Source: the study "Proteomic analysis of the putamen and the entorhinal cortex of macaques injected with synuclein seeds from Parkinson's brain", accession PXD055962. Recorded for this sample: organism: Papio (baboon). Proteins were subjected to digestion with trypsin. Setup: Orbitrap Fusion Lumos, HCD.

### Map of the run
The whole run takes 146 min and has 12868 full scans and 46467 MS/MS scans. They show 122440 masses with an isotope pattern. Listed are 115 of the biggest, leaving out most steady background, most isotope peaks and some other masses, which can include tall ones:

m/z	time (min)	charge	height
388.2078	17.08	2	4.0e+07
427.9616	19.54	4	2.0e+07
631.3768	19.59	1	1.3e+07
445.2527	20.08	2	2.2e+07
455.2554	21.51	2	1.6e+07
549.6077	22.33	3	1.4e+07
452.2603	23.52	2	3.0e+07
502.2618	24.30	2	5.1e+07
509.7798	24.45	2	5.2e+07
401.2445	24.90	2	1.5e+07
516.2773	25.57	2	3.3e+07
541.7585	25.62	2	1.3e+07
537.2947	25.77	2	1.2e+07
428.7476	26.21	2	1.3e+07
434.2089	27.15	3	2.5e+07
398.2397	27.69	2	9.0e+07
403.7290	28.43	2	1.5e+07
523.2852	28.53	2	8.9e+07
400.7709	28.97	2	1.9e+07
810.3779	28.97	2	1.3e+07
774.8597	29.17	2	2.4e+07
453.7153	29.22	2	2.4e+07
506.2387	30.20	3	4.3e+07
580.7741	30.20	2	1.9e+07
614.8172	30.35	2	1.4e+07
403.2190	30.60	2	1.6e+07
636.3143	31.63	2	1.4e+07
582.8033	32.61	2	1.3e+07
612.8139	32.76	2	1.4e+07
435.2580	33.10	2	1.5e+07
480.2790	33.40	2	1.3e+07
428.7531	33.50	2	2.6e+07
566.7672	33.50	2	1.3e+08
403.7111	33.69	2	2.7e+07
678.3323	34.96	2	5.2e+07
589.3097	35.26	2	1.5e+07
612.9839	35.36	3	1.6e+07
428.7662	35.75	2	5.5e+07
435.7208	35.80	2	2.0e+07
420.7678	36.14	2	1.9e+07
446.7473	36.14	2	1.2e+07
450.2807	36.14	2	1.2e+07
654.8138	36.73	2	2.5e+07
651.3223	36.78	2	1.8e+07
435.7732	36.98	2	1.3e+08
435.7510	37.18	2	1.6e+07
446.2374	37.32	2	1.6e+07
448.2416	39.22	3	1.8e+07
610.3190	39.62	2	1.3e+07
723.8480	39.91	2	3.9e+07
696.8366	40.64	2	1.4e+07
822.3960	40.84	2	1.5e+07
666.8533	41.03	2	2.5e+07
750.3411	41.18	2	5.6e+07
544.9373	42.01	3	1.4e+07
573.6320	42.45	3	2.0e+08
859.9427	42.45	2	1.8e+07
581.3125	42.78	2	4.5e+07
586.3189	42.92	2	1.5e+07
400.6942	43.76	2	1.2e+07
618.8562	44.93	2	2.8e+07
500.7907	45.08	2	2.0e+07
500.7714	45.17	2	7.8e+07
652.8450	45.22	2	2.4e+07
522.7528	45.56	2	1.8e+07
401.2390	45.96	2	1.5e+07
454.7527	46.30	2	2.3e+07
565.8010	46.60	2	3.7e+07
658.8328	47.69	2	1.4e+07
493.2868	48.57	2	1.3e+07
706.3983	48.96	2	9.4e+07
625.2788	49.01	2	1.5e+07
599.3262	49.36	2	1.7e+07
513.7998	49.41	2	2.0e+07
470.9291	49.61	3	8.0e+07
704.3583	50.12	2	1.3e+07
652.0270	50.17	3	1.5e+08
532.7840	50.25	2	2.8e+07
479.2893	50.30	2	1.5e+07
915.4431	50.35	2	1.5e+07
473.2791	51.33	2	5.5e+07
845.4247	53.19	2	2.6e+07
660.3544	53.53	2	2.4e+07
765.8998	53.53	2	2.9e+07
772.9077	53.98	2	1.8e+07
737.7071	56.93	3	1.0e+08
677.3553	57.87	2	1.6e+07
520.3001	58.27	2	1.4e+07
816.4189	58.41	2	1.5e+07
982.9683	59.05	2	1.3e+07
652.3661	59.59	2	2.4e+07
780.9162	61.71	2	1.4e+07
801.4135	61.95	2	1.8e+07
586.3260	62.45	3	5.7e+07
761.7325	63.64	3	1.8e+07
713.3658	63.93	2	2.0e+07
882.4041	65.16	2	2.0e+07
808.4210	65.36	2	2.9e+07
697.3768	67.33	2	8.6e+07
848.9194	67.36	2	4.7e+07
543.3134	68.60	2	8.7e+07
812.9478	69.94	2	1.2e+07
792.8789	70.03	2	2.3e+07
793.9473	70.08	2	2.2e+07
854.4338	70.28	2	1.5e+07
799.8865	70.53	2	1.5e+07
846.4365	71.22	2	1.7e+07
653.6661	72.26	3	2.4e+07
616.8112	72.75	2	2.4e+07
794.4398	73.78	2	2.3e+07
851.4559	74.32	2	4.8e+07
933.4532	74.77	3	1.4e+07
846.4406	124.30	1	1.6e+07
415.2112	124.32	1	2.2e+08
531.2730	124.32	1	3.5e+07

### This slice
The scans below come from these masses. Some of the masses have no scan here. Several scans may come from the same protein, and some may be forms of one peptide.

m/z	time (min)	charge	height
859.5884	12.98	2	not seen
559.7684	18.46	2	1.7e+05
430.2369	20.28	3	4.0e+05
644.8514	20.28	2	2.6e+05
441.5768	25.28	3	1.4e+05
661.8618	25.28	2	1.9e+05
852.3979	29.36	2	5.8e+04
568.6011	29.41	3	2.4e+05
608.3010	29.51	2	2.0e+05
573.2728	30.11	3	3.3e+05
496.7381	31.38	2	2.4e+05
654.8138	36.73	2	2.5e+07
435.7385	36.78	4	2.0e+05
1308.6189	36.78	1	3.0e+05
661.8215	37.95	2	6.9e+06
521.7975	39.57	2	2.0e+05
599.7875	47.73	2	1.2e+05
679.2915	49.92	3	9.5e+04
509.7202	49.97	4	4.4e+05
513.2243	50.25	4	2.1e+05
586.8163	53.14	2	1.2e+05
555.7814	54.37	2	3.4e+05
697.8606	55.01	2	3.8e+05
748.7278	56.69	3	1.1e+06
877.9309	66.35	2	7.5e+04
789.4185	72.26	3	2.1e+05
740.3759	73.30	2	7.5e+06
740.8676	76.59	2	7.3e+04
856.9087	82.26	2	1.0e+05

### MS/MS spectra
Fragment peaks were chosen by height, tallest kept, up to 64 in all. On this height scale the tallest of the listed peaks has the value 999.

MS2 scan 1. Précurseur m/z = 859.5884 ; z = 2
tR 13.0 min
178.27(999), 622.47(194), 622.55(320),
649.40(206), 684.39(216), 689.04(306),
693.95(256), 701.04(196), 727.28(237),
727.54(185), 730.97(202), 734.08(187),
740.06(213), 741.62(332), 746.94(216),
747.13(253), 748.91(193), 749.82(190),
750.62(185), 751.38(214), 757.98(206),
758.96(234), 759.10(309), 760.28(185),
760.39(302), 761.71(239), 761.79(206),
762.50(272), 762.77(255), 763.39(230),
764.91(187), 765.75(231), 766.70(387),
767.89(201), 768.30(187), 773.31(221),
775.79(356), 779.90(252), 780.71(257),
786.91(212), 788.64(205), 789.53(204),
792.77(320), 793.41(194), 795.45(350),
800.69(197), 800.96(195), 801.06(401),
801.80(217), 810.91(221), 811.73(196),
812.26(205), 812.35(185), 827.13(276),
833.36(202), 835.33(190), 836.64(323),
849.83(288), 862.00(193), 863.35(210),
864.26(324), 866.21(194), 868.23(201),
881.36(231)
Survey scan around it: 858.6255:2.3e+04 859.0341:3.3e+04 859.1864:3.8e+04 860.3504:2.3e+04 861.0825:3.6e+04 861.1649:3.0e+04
Potential peptides: unassigned

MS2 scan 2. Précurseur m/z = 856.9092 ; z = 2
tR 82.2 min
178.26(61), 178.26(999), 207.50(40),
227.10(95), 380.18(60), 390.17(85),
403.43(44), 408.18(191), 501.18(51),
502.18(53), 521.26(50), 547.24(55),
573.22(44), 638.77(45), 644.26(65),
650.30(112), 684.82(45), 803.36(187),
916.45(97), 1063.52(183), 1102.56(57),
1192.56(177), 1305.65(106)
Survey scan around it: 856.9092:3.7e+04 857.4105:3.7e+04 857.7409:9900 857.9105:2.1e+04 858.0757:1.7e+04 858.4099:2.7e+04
Potential peptides:
1. (ac)-TTYLEFIQQNEER [0.99]
What each peak is: {"y4": 547.24, "y6": 803.36, "y7": 916.45, "y8": 1063.52, "y9": 1192.56, "y10": 1305.65, "b3": 408.18, "b4": 521.26, "b5": 650.30, "b2-H2O": 227.10, "b3-H2O": 390.17, "a3": 380.18}

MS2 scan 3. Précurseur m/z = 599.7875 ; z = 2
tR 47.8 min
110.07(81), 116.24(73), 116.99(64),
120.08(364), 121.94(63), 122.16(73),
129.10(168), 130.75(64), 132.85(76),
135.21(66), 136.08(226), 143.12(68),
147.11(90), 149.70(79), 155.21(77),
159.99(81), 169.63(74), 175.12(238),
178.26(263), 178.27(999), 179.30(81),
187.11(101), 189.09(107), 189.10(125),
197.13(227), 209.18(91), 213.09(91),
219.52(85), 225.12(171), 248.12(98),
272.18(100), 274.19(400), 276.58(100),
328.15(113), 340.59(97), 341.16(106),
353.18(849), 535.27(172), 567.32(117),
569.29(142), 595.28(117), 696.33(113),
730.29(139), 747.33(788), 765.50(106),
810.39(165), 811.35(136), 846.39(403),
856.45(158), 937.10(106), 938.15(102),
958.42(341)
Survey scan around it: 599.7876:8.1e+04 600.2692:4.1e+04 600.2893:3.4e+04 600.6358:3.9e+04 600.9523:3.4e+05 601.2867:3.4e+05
Potential peptides:
1. (pyro)-QIQVNDEDVR [0.99]
What each peak is: {"y1": 175.12, "y2": 274.19, "y6": 747.33, "y7": 846.39, "b2": 225.12, "b3": 353.18, "y9-H2O^2": 535.27, "a2": 197.13}

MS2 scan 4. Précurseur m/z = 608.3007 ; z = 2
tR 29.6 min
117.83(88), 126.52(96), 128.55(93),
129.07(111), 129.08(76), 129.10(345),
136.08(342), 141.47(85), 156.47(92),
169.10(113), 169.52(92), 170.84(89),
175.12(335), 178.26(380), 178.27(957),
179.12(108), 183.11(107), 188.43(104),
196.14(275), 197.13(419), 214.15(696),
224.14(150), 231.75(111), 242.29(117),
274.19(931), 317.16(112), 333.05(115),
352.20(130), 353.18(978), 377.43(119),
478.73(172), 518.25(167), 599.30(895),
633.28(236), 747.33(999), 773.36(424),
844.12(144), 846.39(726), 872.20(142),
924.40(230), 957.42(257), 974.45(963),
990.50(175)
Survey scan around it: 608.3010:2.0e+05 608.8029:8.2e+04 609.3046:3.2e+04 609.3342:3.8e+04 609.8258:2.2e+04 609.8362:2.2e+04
Compared with scan 3, the neutral mass is about 17.03 Da heavier. The peaks in common include that scan's y1, y2, y6 and y7.
Potential peptides:
1. QIQVNDEDVR [0.99]
What each peak is: {"y1": 175.12, "y2": 274.19, "y4": 518.25, "y5": 633.28, "y6": 747.33, "y7": 846.39, "y8": 974.45, "y8-NH3": 957.42, "y8-H2O^2": 478.73, "b2-H2O": 224.14, "b3-H2O": 352.20, "b3-NH3": 353.18, "b8-H2O": 924.40, "a2": 214.15, "prec-H2O^2": 599.30}

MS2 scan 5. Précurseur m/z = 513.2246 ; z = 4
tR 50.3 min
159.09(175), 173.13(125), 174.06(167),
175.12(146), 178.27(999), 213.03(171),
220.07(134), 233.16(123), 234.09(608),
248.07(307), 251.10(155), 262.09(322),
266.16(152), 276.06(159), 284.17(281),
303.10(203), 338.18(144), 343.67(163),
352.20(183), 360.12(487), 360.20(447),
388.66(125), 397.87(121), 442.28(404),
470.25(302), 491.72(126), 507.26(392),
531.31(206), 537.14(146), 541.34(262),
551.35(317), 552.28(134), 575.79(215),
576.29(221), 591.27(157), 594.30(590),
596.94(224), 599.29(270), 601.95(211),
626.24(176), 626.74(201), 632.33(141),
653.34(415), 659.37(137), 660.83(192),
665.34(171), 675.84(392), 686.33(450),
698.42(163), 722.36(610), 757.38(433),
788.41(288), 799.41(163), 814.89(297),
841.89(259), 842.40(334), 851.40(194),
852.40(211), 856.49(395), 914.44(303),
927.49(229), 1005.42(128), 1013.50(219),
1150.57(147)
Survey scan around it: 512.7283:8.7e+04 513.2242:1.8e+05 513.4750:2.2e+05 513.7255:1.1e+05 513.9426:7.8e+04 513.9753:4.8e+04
Potential peptides:
1. SC(pam)C(cam)DYSLHVDISEWHK [0.75]
2. something unlisted [0.25]
What each peak is: {"y2": 284.17, "y3": 470.25, "y4": 599.29, "y5": 686.33, "y5^2": 343.67, "y6": 799.41, "y7": 914.44, "y8": 1013.50, "y9": 1150.57, "y9^2": 575.79, "y10^2": 632.33, "y11^2": 675.84, "y12^2": 757.38, "y13^2": 814.89, "y14^3": 596.94, "b2": 262.09, "b4": 537.14, "b10^2": 626.24, "y2-H2O": 266.16, "a2": 234.09, "internal SLH": 338.18, "Imm-W": 159.09, "y9^2+i": 576.29, "b10^2+i": 626.74}

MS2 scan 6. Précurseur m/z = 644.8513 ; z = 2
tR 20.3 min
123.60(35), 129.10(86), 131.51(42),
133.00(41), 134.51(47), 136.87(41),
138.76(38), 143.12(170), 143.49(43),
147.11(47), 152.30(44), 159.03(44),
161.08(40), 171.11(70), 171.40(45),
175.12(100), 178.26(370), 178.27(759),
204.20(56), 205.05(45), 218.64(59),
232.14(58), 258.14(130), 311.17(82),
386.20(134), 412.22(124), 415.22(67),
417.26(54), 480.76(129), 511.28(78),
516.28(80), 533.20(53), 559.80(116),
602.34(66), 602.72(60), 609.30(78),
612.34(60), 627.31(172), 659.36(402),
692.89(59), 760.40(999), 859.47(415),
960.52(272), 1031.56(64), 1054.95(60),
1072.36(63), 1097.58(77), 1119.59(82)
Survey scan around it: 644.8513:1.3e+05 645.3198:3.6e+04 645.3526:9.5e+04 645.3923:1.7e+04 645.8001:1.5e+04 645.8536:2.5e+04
Potential peptides:
1. GLSATVTGGQK(cam)GR [0.90]
What each peak is: {"y1": 175.12, "y2": 232.14, "y3": 417.26, "y5": 602.34, "y6": 659.36, "y7": 760.40, "y8": 859.47, "y9": 960.52, "y9^2": 480.76, "y10": 1031.56, "y10^2": 516.28, "y11^2": 559.80, "b2": 171.11, "b3": 258.14, "b4-H2O": 311.17, "b5-H2O": 412.22, "b6-H2O": 511.28, "b7-H2O": 612.34, "a2": 143.12}

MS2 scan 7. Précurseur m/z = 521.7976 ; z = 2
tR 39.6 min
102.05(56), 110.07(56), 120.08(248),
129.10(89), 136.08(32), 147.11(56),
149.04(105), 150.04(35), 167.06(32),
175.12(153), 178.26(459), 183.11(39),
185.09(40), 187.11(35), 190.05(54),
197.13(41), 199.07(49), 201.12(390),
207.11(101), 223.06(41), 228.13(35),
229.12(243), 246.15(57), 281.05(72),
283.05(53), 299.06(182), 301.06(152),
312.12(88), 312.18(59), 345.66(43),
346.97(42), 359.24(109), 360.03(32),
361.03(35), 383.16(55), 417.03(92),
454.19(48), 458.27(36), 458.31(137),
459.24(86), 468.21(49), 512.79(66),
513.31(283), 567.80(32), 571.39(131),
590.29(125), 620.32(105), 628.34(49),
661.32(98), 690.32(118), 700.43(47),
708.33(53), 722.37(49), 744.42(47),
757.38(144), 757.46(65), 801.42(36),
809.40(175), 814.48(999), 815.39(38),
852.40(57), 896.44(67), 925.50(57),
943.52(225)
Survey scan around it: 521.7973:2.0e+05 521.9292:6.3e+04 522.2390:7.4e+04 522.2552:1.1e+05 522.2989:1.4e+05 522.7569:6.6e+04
Potential peptides:
1. VEGGELVIAR [0.99]
What each peak is: {"y1": 175.12, "y2": 246.15, "y3": 359.24, "y4": 458.31, "y5": 571.39, "y6": 700.43, "y7": 757.46, "y8": 814.48, "y9": 943.52, "b2": 229.12, "y9-H2O": 925.50, "b5-H2O": 454.19, "a2": 201.12, "prec-H2O^2": 512.79, "Imm-E": 102.05}

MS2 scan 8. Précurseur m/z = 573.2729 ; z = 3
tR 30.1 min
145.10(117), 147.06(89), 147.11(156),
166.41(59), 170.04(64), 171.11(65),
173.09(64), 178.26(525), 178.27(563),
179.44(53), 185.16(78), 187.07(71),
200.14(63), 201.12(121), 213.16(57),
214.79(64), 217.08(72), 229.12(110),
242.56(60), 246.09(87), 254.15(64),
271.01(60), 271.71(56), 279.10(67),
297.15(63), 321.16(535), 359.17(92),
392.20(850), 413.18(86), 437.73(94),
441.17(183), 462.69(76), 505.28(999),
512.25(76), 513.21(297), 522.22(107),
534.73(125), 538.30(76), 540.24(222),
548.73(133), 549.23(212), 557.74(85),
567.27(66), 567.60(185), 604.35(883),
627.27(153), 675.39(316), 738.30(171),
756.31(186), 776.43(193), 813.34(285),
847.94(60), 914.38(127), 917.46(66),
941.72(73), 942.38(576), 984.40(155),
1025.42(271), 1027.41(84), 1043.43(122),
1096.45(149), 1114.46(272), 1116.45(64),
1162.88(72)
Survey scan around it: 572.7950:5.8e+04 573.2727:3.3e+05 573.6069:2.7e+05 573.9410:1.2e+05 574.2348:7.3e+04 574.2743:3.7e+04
Potential peptides:
1. SSEHVSEGETAVLAC(pam)K [0.80]
2. something unlisted [0.20]
What each peak is: {"y1": 147.11, "y2": 321.16, "y3": 392.20, "y4": 505.28, "y5": 604.35, "y6": 675.39, "y7": 776.43, "b4": 441.17, "b5": 540.24, "b6": 627.27, "b7": 756.31, "b8": 813.34, "b9": 942.38, "b10": 1043.43, "b10^2": 522.22, "b11": 1114.46, "b11^2": 557.74, "b7-H2O": 738.30, "b9-H2O^2": 462.69, "b10-H2O": 1025.42, "b10-H2O^2": 513.21, "b11-H2O": 1096.45, "b11-H2O^2": 548.73, "a4": 413.18, "a5": 512.25, "a9": 914.38, "prec-H2O^3": 567.27, "prec-NH3^3": 567.60, "internal TA-CO": 145.10, "internal AV": 171.11, "internal TA": 173.09, "internal VL-CO": 185.16, "internal EG": 187.07, "internal VL": 213.16, "internal SE": 217.08, "internal AC(pam)": 246.09, "internal LAC(pam)": 359.17}

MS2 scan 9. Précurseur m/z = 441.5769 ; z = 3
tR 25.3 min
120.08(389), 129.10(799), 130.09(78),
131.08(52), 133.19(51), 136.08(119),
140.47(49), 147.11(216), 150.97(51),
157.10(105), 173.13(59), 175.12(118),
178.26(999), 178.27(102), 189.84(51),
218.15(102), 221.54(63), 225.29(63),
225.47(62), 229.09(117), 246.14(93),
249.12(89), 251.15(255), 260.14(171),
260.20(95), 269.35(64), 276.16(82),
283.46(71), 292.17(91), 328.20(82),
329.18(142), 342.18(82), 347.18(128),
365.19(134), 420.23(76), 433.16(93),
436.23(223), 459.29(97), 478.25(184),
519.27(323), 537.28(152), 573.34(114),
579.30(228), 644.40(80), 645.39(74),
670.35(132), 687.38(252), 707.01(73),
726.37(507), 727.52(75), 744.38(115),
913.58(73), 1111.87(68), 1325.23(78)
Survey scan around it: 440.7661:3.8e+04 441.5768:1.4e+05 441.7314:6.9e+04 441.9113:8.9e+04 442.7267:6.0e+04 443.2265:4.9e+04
Potential peptides:
1. HLNATVNNLQAK [0.99]
What each peak is: {"y1": 147.11, "y2": 218.15, "y4": 459.29, "y5": 573.34, "y6": 687.38, "b2": 251.15, "b3": 365.19, "b4": 436.23, "b5": 537.28, "y1-H2O": 129.10, "y1-NH3": 130.09, "y3-H2O": 328.20, "y3-NH3": 329.18, "y6-NH3": 670.35, "b3-H2O": 347.18, "b5-H2O": 519.27, "b5-H2O^2": 260.14, "internal NNL": 342.18}

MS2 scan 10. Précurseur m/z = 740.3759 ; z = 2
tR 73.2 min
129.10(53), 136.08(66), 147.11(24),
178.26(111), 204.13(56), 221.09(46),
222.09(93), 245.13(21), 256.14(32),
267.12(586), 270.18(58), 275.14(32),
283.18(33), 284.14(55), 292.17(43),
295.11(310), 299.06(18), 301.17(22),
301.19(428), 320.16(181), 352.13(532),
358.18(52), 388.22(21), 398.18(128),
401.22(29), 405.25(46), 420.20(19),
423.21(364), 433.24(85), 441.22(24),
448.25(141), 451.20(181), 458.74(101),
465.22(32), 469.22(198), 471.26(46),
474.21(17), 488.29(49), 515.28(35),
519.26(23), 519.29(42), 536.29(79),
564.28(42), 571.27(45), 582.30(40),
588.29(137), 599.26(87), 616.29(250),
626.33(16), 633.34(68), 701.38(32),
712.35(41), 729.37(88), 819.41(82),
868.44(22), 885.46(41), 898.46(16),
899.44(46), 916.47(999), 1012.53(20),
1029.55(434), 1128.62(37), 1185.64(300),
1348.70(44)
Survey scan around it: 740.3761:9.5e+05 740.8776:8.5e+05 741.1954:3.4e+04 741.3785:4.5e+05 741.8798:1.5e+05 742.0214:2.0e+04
Potential peptides:
1. MYGVLPWNAFPGK [0.99]
What each peak is: {"y1": 147.11, "y2": 204.13, "y3": 301.19, "y4": 448.25, "y5": 519.29, "y6": 633.34, "y7": 819.41, "y8": 916.47, "y8^2": 458.74, "y9": 1029.55, "y9^2": 515.28, "y10": 1128.62, "y11": 1185.64, "y12": 1348.70, "b2": 295.11, "b3": 352.13, "b4": 451.20, "b5": 564.28, "y1-H2O": 129.10, "y3-H2O": 283.18, "y8-NH3": 899.44, "y9-NH3": 1012.53, "a2": 267.12, "a4": 423.21, "a5": 536.29, "internal YG": 221.09, "internal FP": 245.13, "internal PW-CO": 256.14, "internal GVL": 270.18, "internal PW": 284.14, "internal YGV": 320.16, "internal PWN": 398.18, "internal YGVL": 433.24, "internal PWNA": 469.22, "internal PWNAF": 616.29, "Imm-Y": 136.08}

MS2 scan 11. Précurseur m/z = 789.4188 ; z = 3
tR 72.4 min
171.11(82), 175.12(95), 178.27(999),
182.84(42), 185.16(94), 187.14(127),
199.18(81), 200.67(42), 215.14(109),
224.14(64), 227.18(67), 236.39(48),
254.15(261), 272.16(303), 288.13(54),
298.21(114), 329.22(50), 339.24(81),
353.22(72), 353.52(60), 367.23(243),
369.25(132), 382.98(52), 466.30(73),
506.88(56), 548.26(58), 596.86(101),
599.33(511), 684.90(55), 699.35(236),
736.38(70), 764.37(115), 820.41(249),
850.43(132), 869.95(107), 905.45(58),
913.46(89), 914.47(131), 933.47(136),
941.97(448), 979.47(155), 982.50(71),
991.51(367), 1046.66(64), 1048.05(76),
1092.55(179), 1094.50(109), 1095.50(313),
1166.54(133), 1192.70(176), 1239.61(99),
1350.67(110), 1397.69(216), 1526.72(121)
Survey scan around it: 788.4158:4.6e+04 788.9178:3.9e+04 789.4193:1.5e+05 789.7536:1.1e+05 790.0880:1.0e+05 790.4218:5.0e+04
Potential peptides:
1. GLTIVGSVLEGTFLENHPQAQR [0.99]
What each peak is: {"y1": 175.12, "y5": 599.33, "y6": 736.38, "y7": 850.43, "y8": 979.47, "y9": 1092.55, "y10": 1239.61, "y12": 1397.69, "y12^2": 699.35, "y13": 1526.72, "y14^2": 820.41, "y15^2": 869.95, "y16^2": 913.46, "y17^2": 941.97, "y18^2": 991.51, "y19^2": 1048.05, "b2": 171.11, "b3": 272.16, "y17-NH3^2": 933.47, "y18-H2O^2": 982.50, "b3-H2O": 254.15, "b4-H2O": 367.23, "b5-H2O": 466.30, "internal LT-CO": 187.14, "internal LT": 215.14}

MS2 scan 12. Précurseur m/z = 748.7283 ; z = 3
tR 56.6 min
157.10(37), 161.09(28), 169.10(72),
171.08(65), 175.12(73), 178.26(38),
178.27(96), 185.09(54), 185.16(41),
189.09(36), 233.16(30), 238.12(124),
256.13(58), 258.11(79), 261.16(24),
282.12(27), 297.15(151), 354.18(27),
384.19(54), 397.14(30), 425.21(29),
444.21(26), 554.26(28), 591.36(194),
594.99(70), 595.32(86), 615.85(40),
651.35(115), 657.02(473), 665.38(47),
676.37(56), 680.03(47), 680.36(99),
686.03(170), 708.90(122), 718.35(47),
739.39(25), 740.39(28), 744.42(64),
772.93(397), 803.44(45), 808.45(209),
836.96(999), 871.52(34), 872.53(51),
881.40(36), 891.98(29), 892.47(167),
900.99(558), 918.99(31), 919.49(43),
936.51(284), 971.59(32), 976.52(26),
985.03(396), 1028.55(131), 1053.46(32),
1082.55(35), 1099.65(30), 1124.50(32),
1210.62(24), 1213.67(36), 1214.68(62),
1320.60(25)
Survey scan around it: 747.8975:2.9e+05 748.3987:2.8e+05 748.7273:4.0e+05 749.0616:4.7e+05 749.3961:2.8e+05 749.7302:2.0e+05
Potential peptides:
1. TSSPAQGAGASVSALRPDLGFVR [0.99]
What each peak is: {"y1": 175.12, "y5": 591.36, "y7": 803.44, "y11^2": 615.85, "y12^2": 665.38, "y13^2": 708.90, "y14^2": 744.42, "y15^2": 772.93, "y16^2": 808.45, "y17^2": 836.96, "y18^2": 900.99, "y19^2": 936.51, "y20^2": 985.03, "y20^3": 657.02, "y21^2": 1028.55, "y21^3": 686.03, "b2": 189.09, "b5": 444.21, "y11-NH3": 1213.67, "y18-H2O^2": 891.98, "y18-NH3^2": 892.47, "y20-NH3^2": 976.52, "b2-H2O": 171.08, "b3-H2O": 258.11, "b6-H2O": 554.26, "a2": 161.09, "internal SP-CO": 157.10, "internal PA": 169.10, "internal SP": 185.09, "internal SPA-H2O": 238.12, "internal SPA": 256.13, "internal PAQ": 297.15, "internal PAQG": 354.18, "internal SPAQ": 384.19, "internal PAQGA": 425.21}

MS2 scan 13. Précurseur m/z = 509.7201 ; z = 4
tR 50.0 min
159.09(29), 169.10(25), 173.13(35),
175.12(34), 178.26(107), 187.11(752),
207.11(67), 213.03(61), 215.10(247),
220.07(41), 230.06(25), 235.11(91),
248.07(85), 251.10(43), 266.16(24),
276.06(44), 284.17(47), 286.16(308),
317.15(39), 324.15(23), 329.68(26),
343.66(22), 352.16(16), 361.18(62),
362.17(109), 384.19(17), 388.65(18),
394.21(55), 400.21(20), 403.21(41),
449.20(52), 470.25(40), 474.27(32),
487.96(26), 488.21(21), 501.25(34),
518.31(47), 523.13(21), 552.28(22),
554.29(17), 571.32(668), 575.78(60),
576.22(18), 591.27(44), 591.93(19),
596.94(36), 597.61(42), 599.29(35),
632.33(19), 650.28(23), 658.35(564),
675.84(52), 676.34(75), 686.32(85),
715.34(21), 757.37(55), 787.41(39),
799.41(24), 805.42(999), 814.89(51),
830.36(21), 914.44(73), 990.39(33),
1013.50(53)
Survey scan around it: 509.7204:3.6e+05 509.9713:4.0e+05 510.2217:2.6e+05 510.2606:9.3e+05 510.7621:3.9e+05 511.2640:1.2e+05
Potential peptides:
1. SC(cam)C(cam)DYSLHVDISEWHK [0.99]
What each peak is: {"y2": 284.17, "y3": 470.25, "y4": 599.29, "y5": 686.32, "y5^2": 343.66, "y6": 799.41, "y6^2": 400.21, "y7": 914.44, "y8": 1013.50, "y9^2": 575.78, "y9^3": 384.19, "y10^2": 632.33, "y11^2": 675.84, "y12^2": 757.37, "y13^2": 814.89, "y14^3": 596.94, "y15^3": 650.28, "y15^4": 487.96, "b2": 248.07, "b4": 523.13, "y2-H2O": 266.16, "b2-H2O": 230.06, "a2": 220.07, "Imm-W": 159.09, "y15^4+i": 488.21, "y11^2+i": 676.34}
Likely also present: DVFSPIGER, charge 2, m/z 510.26; its peaks: y1 175.12, b2 215.10, y3 361.18, b3 362.17, b4 449.20, y4 474.27, y5 571.32, y6 658.35, y7 805.42

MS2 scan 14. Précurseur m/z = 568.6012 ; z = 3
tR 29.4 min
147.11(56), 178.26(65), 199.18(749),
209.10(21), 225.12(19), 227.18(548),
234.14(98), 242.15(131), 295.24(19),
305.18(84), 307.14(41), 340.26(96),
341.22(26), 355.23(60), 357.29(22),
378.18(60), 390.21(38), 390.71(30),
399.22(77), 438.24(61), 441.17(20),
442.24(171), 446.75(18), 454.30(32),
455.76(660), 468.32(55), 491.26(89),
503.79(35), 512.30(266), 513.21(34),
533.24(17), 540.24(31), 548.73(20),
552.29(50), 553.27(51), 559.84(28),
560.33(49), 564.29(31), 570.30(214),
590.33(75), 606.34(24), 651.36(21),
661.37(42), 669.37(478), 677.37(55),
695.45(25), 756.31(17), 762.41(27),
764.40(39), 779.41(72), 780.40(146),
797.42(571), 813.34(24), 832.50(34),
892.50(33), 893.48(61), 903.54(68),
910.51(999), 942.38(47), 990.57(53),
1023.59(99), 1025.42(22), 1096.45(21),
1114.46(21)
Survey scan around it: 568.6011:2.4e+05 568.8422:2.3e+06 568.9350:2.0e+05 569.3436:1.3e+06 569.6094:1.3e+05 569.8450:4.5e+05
Potential peptides:
1. SSEHVSEGETAVLAC(cam)K [0.90]
What each peak is: {"y1": 147.11, "y2": 307.14, "y3": 378.18, "y4": 491.26, "y5": 590.33, "y6": 661.37, "y7": 762.41, "b4": 441.17, "b5": 540.24, "b7": 756.31, "b8": 813.34, "b9": 942.38, "b11": 1114.46, "b10-H2O": 1025.42, "b10-H2O^2": 513.21, "b11-H2O": 1096.45, "b11-H2O^2": 548.73}

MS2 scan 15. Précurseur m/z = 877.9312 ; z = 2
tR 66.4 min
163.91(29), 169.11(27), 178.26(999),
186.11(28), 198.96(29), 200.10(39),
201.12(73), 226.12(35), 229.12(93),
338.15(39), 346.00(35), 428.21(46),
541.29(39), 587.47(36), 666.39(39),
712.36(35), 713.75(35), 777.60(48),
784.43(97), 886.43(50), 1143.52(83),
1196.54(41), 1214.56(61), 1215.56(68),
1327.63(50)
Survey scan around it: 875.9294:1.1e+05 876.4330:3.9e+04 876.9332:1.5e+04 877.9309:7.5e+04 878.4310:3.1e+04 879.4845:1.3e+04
Potential peptides:
1. DLAQLAEQSSTAAELAH [0.90]
What each peak is: {"y7": 712.36, "y9": 886.43, "y11": 1143.52, "y12": 1214.56, "y13": 1327.63, "b2": 229.12, "b4": 428.21, "b5": 541.29, "b12": 1215.56, "y12-H2O": 1196.54, "a2": 201.12}

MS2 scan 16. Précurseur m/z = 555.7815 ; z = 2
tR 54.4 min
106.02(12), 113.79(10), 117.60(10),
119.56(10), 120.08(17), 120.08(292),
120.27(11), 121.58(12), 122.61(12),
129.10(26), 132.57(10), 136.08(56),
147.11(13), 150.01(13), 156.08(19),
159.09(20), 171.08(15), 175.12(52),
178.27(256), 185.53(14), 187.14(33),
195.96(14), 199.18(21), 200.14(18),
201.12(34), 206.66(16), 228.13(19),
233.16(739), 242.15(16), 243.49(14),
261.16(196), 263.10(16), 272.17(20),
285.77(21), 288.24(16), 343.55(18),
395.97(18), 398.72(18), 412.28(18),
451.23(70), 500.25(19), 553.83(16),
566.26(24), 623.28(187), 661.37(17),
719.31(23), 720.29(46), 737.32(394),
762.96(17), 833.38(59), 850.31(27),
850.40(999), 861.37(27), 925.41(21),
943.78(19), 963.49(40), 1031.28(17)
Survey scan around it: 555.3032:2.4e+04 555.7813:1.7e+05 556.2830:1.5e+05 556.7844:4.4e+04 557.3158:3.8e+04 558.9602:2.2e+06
Potential peptides:
1. FILNGDFER [0.99]
What each peak is: {"y1": 175.12, "y3": 451.23, "y4": 566.26, "y5": 623.28, "y6": 737.32, "y7": 850.40, "y8": 963.49, "b2": 261.16, "y6-H2O": 719.31, "y6-NH3": 720.29, "y7-NH3": 833.38, "a2": 233.16, "internal LN-CO": 200.14, "internal LN": 228.13, "internal DF": 263.10, "Imm-F": 120.08}

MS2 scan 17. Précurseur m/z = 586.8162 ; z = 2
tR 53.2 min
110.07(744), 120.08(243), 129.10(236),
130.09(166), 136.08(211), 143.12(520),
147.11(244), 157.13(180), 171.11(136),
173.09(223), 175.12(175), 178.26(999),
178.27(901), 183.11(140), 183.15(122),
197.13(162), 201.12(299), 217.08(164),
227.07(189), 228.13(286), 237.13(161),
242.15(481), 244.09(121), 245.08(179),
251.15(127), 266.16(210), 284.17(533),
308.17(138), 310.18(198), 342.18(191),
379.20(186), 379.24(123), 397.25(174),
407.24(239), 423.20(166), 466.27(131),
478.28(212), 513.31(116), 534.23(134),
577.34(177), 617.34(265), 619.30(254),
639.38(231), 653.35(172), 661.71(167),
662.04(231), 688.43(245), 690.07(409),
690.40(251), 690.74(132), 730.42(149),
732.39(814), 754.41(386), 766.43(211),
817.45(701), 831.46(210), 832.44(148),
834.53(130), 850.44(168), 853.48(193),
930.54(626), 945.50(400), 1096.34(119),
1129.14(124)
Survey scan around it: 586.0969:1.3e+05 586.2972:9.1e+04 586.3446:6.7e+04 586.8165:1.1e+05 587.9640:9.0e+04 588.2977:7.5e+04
Potential peptides:
1. LNNVLDELSR [0.90]
What each peak is: {"y1": 175.12, "y5": 619.30, "y6": 732.39, "y7": 831.46, "y8": 945.50, "b2": 228.13, "b3": 342.18}

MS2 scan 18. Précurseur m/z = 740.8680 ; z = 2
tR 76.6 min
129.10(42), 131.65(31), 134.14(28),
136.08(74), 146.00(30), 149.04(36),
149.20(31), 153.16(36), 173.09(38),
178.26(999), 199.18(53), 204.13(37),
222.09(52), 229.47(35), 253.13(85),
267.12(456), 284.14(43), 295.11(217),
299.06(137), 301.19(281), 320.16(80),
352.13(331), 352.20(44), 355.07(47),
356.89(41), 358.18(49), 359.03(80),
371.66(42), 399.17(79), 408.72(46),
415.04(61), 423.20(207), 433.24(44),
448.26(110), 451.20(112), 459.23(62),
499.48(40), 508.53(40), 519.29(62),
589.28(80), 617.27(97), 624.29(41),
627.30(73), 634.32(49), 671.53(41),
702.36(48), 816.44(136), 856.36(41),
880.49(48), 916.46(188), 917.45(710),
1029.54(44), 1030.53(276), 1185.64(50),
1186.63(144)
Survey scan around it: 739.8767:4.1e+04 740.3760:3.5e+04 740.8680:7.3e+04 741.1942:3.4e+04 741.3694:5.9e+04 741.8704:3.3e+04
Against scan 10, this peptide measures about 0.98 Da heavier. Recurring here: that scan's b2, b3, b4, y2, y3, y4 and y5. Shifted by that mass, divided by the ion's charge: scan 10's y6 to 634.32, y8 to 917.45, y8^2 to 459.23, y9 to 1030.53, y11 to 1186.63.
Potential peptides:
1. MYGVLPWN(deam)AFPGK [0.99]
What each peak is: {"y2": 204.13, "y3": 301.19, "y4": 448.26, "y5": 519.29, "y6": 634.32, "y8": 917.45, "y8^2": 459.23, "y9": 1030.53, "y11": 1186.63, "b2": 295.11, "b3": 352.13, "b4": 451.20, "y1-H2O": 129.10, "a2": 267.12, "a4": 423.20, "internal PW": 284.14, "internal YGV": 320.16, "internal PWN(deam)": 399.17, "internal YGVL": 433.24, "internal PWN(deam)AF": 617.27, "Imm-Y": 136.08}

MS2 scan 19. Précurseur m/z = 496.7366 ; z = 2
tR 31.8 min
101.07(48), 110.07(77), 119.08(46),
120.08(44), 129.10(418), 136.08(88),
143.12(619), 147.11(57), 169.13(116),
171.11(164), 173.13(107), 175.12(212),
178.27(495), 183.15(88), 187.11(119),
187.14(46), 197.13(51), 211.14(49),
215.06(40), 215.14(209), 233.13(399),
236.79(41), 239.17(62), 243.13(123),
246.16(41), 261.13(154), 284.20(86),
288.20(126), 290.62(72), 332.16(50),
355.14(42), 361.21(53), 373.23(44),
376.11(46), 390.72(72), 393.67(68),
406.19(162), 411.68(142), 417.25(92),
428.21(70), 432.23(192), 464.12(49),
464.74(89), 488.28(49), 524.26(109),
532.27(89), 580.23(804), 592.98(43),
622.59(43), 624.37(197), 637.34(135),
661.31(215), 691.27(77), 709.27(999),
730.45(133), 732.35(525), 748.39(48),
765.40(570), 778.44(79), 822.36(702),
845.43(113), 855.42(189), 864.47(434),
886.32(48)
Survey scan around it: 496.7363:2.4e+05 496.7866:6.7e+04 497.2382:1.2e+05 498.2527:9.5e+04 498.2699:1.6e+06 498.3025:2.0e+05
Potential peptides:
1. GLLEC(pam)C(cam)AR [0.90]
What each peak is: {"y1": 175.12, "y2": 246.16, "y3": 406.19, "y4": 580.23, "y4^2": 290.62, "y5": 709.27, "y5^2": 355.14, "y6": 822.36, "y6^2": 411.68, "b2": 171.11, "b3": 284.20, "y5-H2O": 691.27, "a2": 143.12, "internal EC(pam)C(cam)": 464.12}

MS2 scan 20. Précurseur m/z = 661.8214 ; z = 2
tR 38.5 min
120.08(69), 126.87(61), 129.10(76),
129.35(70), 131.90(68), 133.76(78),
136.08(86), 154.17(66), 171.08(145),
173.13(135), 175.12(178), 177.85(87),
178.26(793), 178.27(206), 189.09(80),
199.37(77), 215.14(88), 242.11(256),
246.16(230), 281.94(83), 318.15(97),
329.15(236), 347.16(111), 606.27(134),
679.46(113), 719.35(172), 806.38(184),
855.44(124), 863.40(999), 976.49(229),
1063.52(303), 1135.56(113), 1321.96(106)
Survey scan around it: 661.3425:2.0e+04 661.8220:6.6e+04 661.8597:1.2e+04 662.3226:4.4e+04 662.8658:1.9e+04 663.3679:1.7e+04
Potential peptides: no reliable match

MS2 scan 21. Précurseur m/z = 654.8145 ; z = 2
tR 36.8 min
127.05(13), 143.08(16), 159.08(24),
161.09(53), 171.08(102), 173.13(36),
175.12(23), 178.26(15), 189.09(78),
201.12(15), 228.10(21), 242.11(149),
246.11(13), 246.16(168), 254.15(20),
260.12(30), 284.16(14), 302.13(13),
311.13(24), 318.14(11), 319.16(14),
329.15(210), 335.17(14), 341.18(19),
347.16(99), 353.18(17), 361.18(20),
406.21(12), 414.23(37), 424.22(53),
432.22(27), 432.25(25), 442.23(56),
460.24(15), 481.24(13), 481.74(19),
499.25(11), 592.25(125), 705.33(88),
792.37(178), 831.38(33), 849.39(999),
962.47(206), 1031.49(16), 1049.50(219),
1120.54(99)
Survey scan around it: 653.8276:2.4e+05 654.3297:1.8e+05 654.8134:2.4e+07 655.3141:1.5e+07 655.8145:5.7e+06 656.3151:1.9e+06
Potential peptides:
1. TSASIGSLC(cam)ADAR [0.99]
What each peak is: {"y1": 175.12, "y2": 246.16, "y3": 361.18, "y4": 432.22, "y5": 592.25, "y6": 705.33, "y7": 792.37, "y8": 849.39, "y9": 962.47, "y9^2": 481.74, "y10": 1049.50, "y11": 1120.54, "b2": 189.09, "b3": 260.12, "b4": 347.16, "b5": 460.24, "y8-H2O": 831.38, "y10-H2O": 1031.49, "b2-H2O": 171.08, "b3-H2O": 242.11, "b4-H2O": 329.15, "b5-H2O": 442.23, "b6-H2O": 499.25, "a2": 161.09, "a4": 319.16, "a5": 432.25, "internal SA": 159.08, "internal SI-CO": 173.13, "internal SI": 201.12, "internal SAS-H2O": 228.10, "internal SAS": 246.11}

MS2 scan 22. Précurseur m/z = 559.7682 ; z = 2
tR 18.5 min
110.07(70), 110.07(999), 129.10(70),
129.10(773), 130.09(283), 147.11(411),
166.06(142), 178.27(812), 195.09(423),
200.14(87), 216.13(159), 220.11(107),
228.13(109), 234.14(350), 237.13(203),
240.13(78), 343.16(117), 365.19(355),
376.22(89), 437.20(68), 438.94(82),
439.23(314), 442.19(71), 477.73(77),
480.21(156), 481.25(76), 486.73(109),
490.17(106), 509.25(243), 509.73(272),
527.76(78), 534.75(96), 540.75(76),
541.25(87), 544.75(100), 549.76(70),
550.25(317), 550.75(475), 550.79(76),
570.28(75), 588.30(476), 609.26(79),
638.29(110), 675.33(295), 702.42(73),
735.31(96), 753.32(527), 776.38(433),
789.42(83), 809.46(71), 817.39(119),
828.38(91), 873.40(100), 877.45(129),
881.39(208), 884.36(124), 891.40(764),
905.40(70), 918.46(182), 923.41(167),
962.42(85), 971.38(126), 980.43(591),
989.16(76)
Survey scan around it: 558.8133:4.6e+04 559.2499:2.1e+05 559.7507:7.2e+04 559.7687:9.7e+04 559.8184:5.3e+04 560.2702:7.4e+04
Potential peptides:
1. AGVDTSPDTQK [0.99]
What each peak is: {"y1": 147.11, "y3": 376.22, "y5": 588.30, "y6": 675.33, "y7": 776.38, "y8": 891.40, "b3": 228.13, "b4": 343.16, "y1-H2O": 129.10, "y1-NH3": 130.09, "y5-H2O": 570.28, "y8-H2O": 873.40, "y8-H2O^2": 437.20, "y9-H2O^2": 486.73, "a3": 200.14, "internal PDTQ": 442.19}
Likely also present: HGSNIEDMSK, charge 2, m/z 559.25; its peaks: b2 195.09, y2 234.14, y3 365.19, y4 480.21, b5 509.25, y5 609.26, b6 638.29, b7 753.32, b8 884.36, y8 923.41, b9 971.38, y9 980.43

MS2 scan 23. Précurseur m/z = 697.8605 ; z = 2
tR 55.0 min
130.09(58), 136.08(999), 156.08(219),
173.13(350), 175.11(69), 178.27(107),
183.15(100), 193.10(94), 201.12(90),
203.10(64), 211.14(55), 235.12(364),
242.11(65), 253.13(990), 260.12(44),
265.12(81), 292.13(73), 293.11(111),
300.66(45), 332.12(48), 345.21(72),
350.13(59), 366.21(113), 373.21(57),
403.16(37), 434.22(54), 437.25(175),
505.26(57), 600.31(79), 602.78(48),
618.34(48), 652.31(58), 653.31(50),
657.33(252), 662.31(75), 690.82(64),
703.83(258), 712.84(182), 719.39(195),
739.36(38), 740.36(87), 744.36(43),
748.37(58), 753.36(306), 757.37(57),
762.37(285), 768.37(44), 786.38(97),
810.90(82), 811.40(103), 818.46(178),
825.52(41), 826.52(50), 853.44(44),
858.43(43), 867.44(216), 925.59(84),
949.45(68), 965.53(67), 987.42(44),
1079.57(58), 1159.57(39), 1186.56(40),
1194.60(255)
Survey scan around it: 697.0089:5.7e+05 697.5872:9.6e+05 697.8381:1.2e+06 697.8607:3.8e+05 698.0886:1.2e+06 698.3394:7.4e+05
Potential peptides:
1. TVDNFVTLATGEK [0.75]
2. something unlisted [0.25]
What each peak is: {"y4": 434.22, "y5": 505.26, "y6": 618.34, "y7": 719.39, "y8": 818.46, "y9": 965.53, "y10": 1079.57, "y11": 1194.60, "b2": 201.12, "y1-NH3": 130.09, "a2": 173.13}

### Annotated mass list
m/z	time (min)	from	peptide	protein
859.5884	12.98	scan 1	unlabelled	-
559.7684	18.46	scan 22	AGVDTSPDTQK	TXNRD2
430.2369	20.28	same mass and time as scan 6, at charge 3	GLSATVTGGQK(cam)GR	PLP1
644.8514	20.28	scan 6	GLSATVTGGQK(cam)GR	PLP1
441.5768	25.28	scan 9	HLNATVNNLQAK	RUN and FYVE domain containing 3 (A0A096MZ45)
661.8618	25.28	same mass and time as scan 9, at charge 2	HLNATVNNLQAK	RUN and FYVE domain containing 3 (A0A096MZ45)
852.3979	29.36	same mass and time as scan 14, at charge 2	SSEHVSEGETAVLAC(cam)K	BSG
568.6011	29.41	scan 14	SSEHVSEGETAVLAC(cam)K	BSG
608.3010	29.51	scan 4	QIQVNDEDVR	RAB23
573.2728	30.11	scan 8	SSEHVSEGETAVLAC(pam)K (uncertain)	BSG, if the peptide is right
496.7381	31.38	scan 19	GLLEC(pam)C(cam)AR	PLP1
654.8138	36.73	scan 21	TSASIGSLC(cam)ADAR	PLP1
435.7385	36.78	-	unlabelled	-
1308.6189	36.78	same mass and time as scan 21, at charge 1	TSASIGSLC(cam)ADAR	PLP1
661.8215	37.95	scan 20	unlabelled	-
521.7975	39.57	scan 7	VEGGELVIAR	MPP2
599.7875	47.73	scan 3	(pyro)-QIQVNDEDVR	RAB23
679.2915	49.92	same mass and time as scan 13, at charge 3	SC(cam)C(cam)DYSLHVDISEWHK	DPYSL2
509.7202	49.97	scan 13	SC(cam)C(cam)DYSLHVDISEWHK	DPYSL2
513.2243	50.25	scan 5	SC(pam)C(cam)DYSLHVDISEWHK (uncertain)	DPYSL2, if the peptide is right
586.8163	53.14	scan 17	LNNVLDELSR	UNC13A
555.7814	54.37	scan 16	FILNGDFER	CNTNAP1
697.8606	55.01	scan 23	TVDNFVTLATGEK (uncertain)	-
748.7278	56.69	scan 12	TSSPAQGAGASVSALRPDLGFVR	Plasmolipin (A0A8I5R262)
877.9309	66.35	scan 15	DLAQLAEQSSTAAELAH	MPP2
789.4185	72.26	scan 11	GLTIVGSVLEGTFLENHPQAQR	SLC12A5
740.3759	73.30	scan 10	MYGVLPWNAFPGK	PLP1
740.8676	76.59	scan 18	MYGVLPWN(deam)AFPGK	PLP1
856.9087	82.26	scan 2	(ac)-TTYLEFIQQNEER	SEC23A

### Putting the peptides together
- Scans 6, 10, 18, 19 and 21: 4 peptides of Myelin proteolipid protein (PLP1, A0A096NXY6, Papio anubis). These scans cover residues 2-9, 112-124 and 193-218 of its 277 residues.
- Scans 7 and 15: 2 peptides of MAGUK p55 scaffold protein 2 (MPP2, A0A096P5Y8, Papio anubis). These scans cover residues 120-136 and 200-209 of its 595 residues.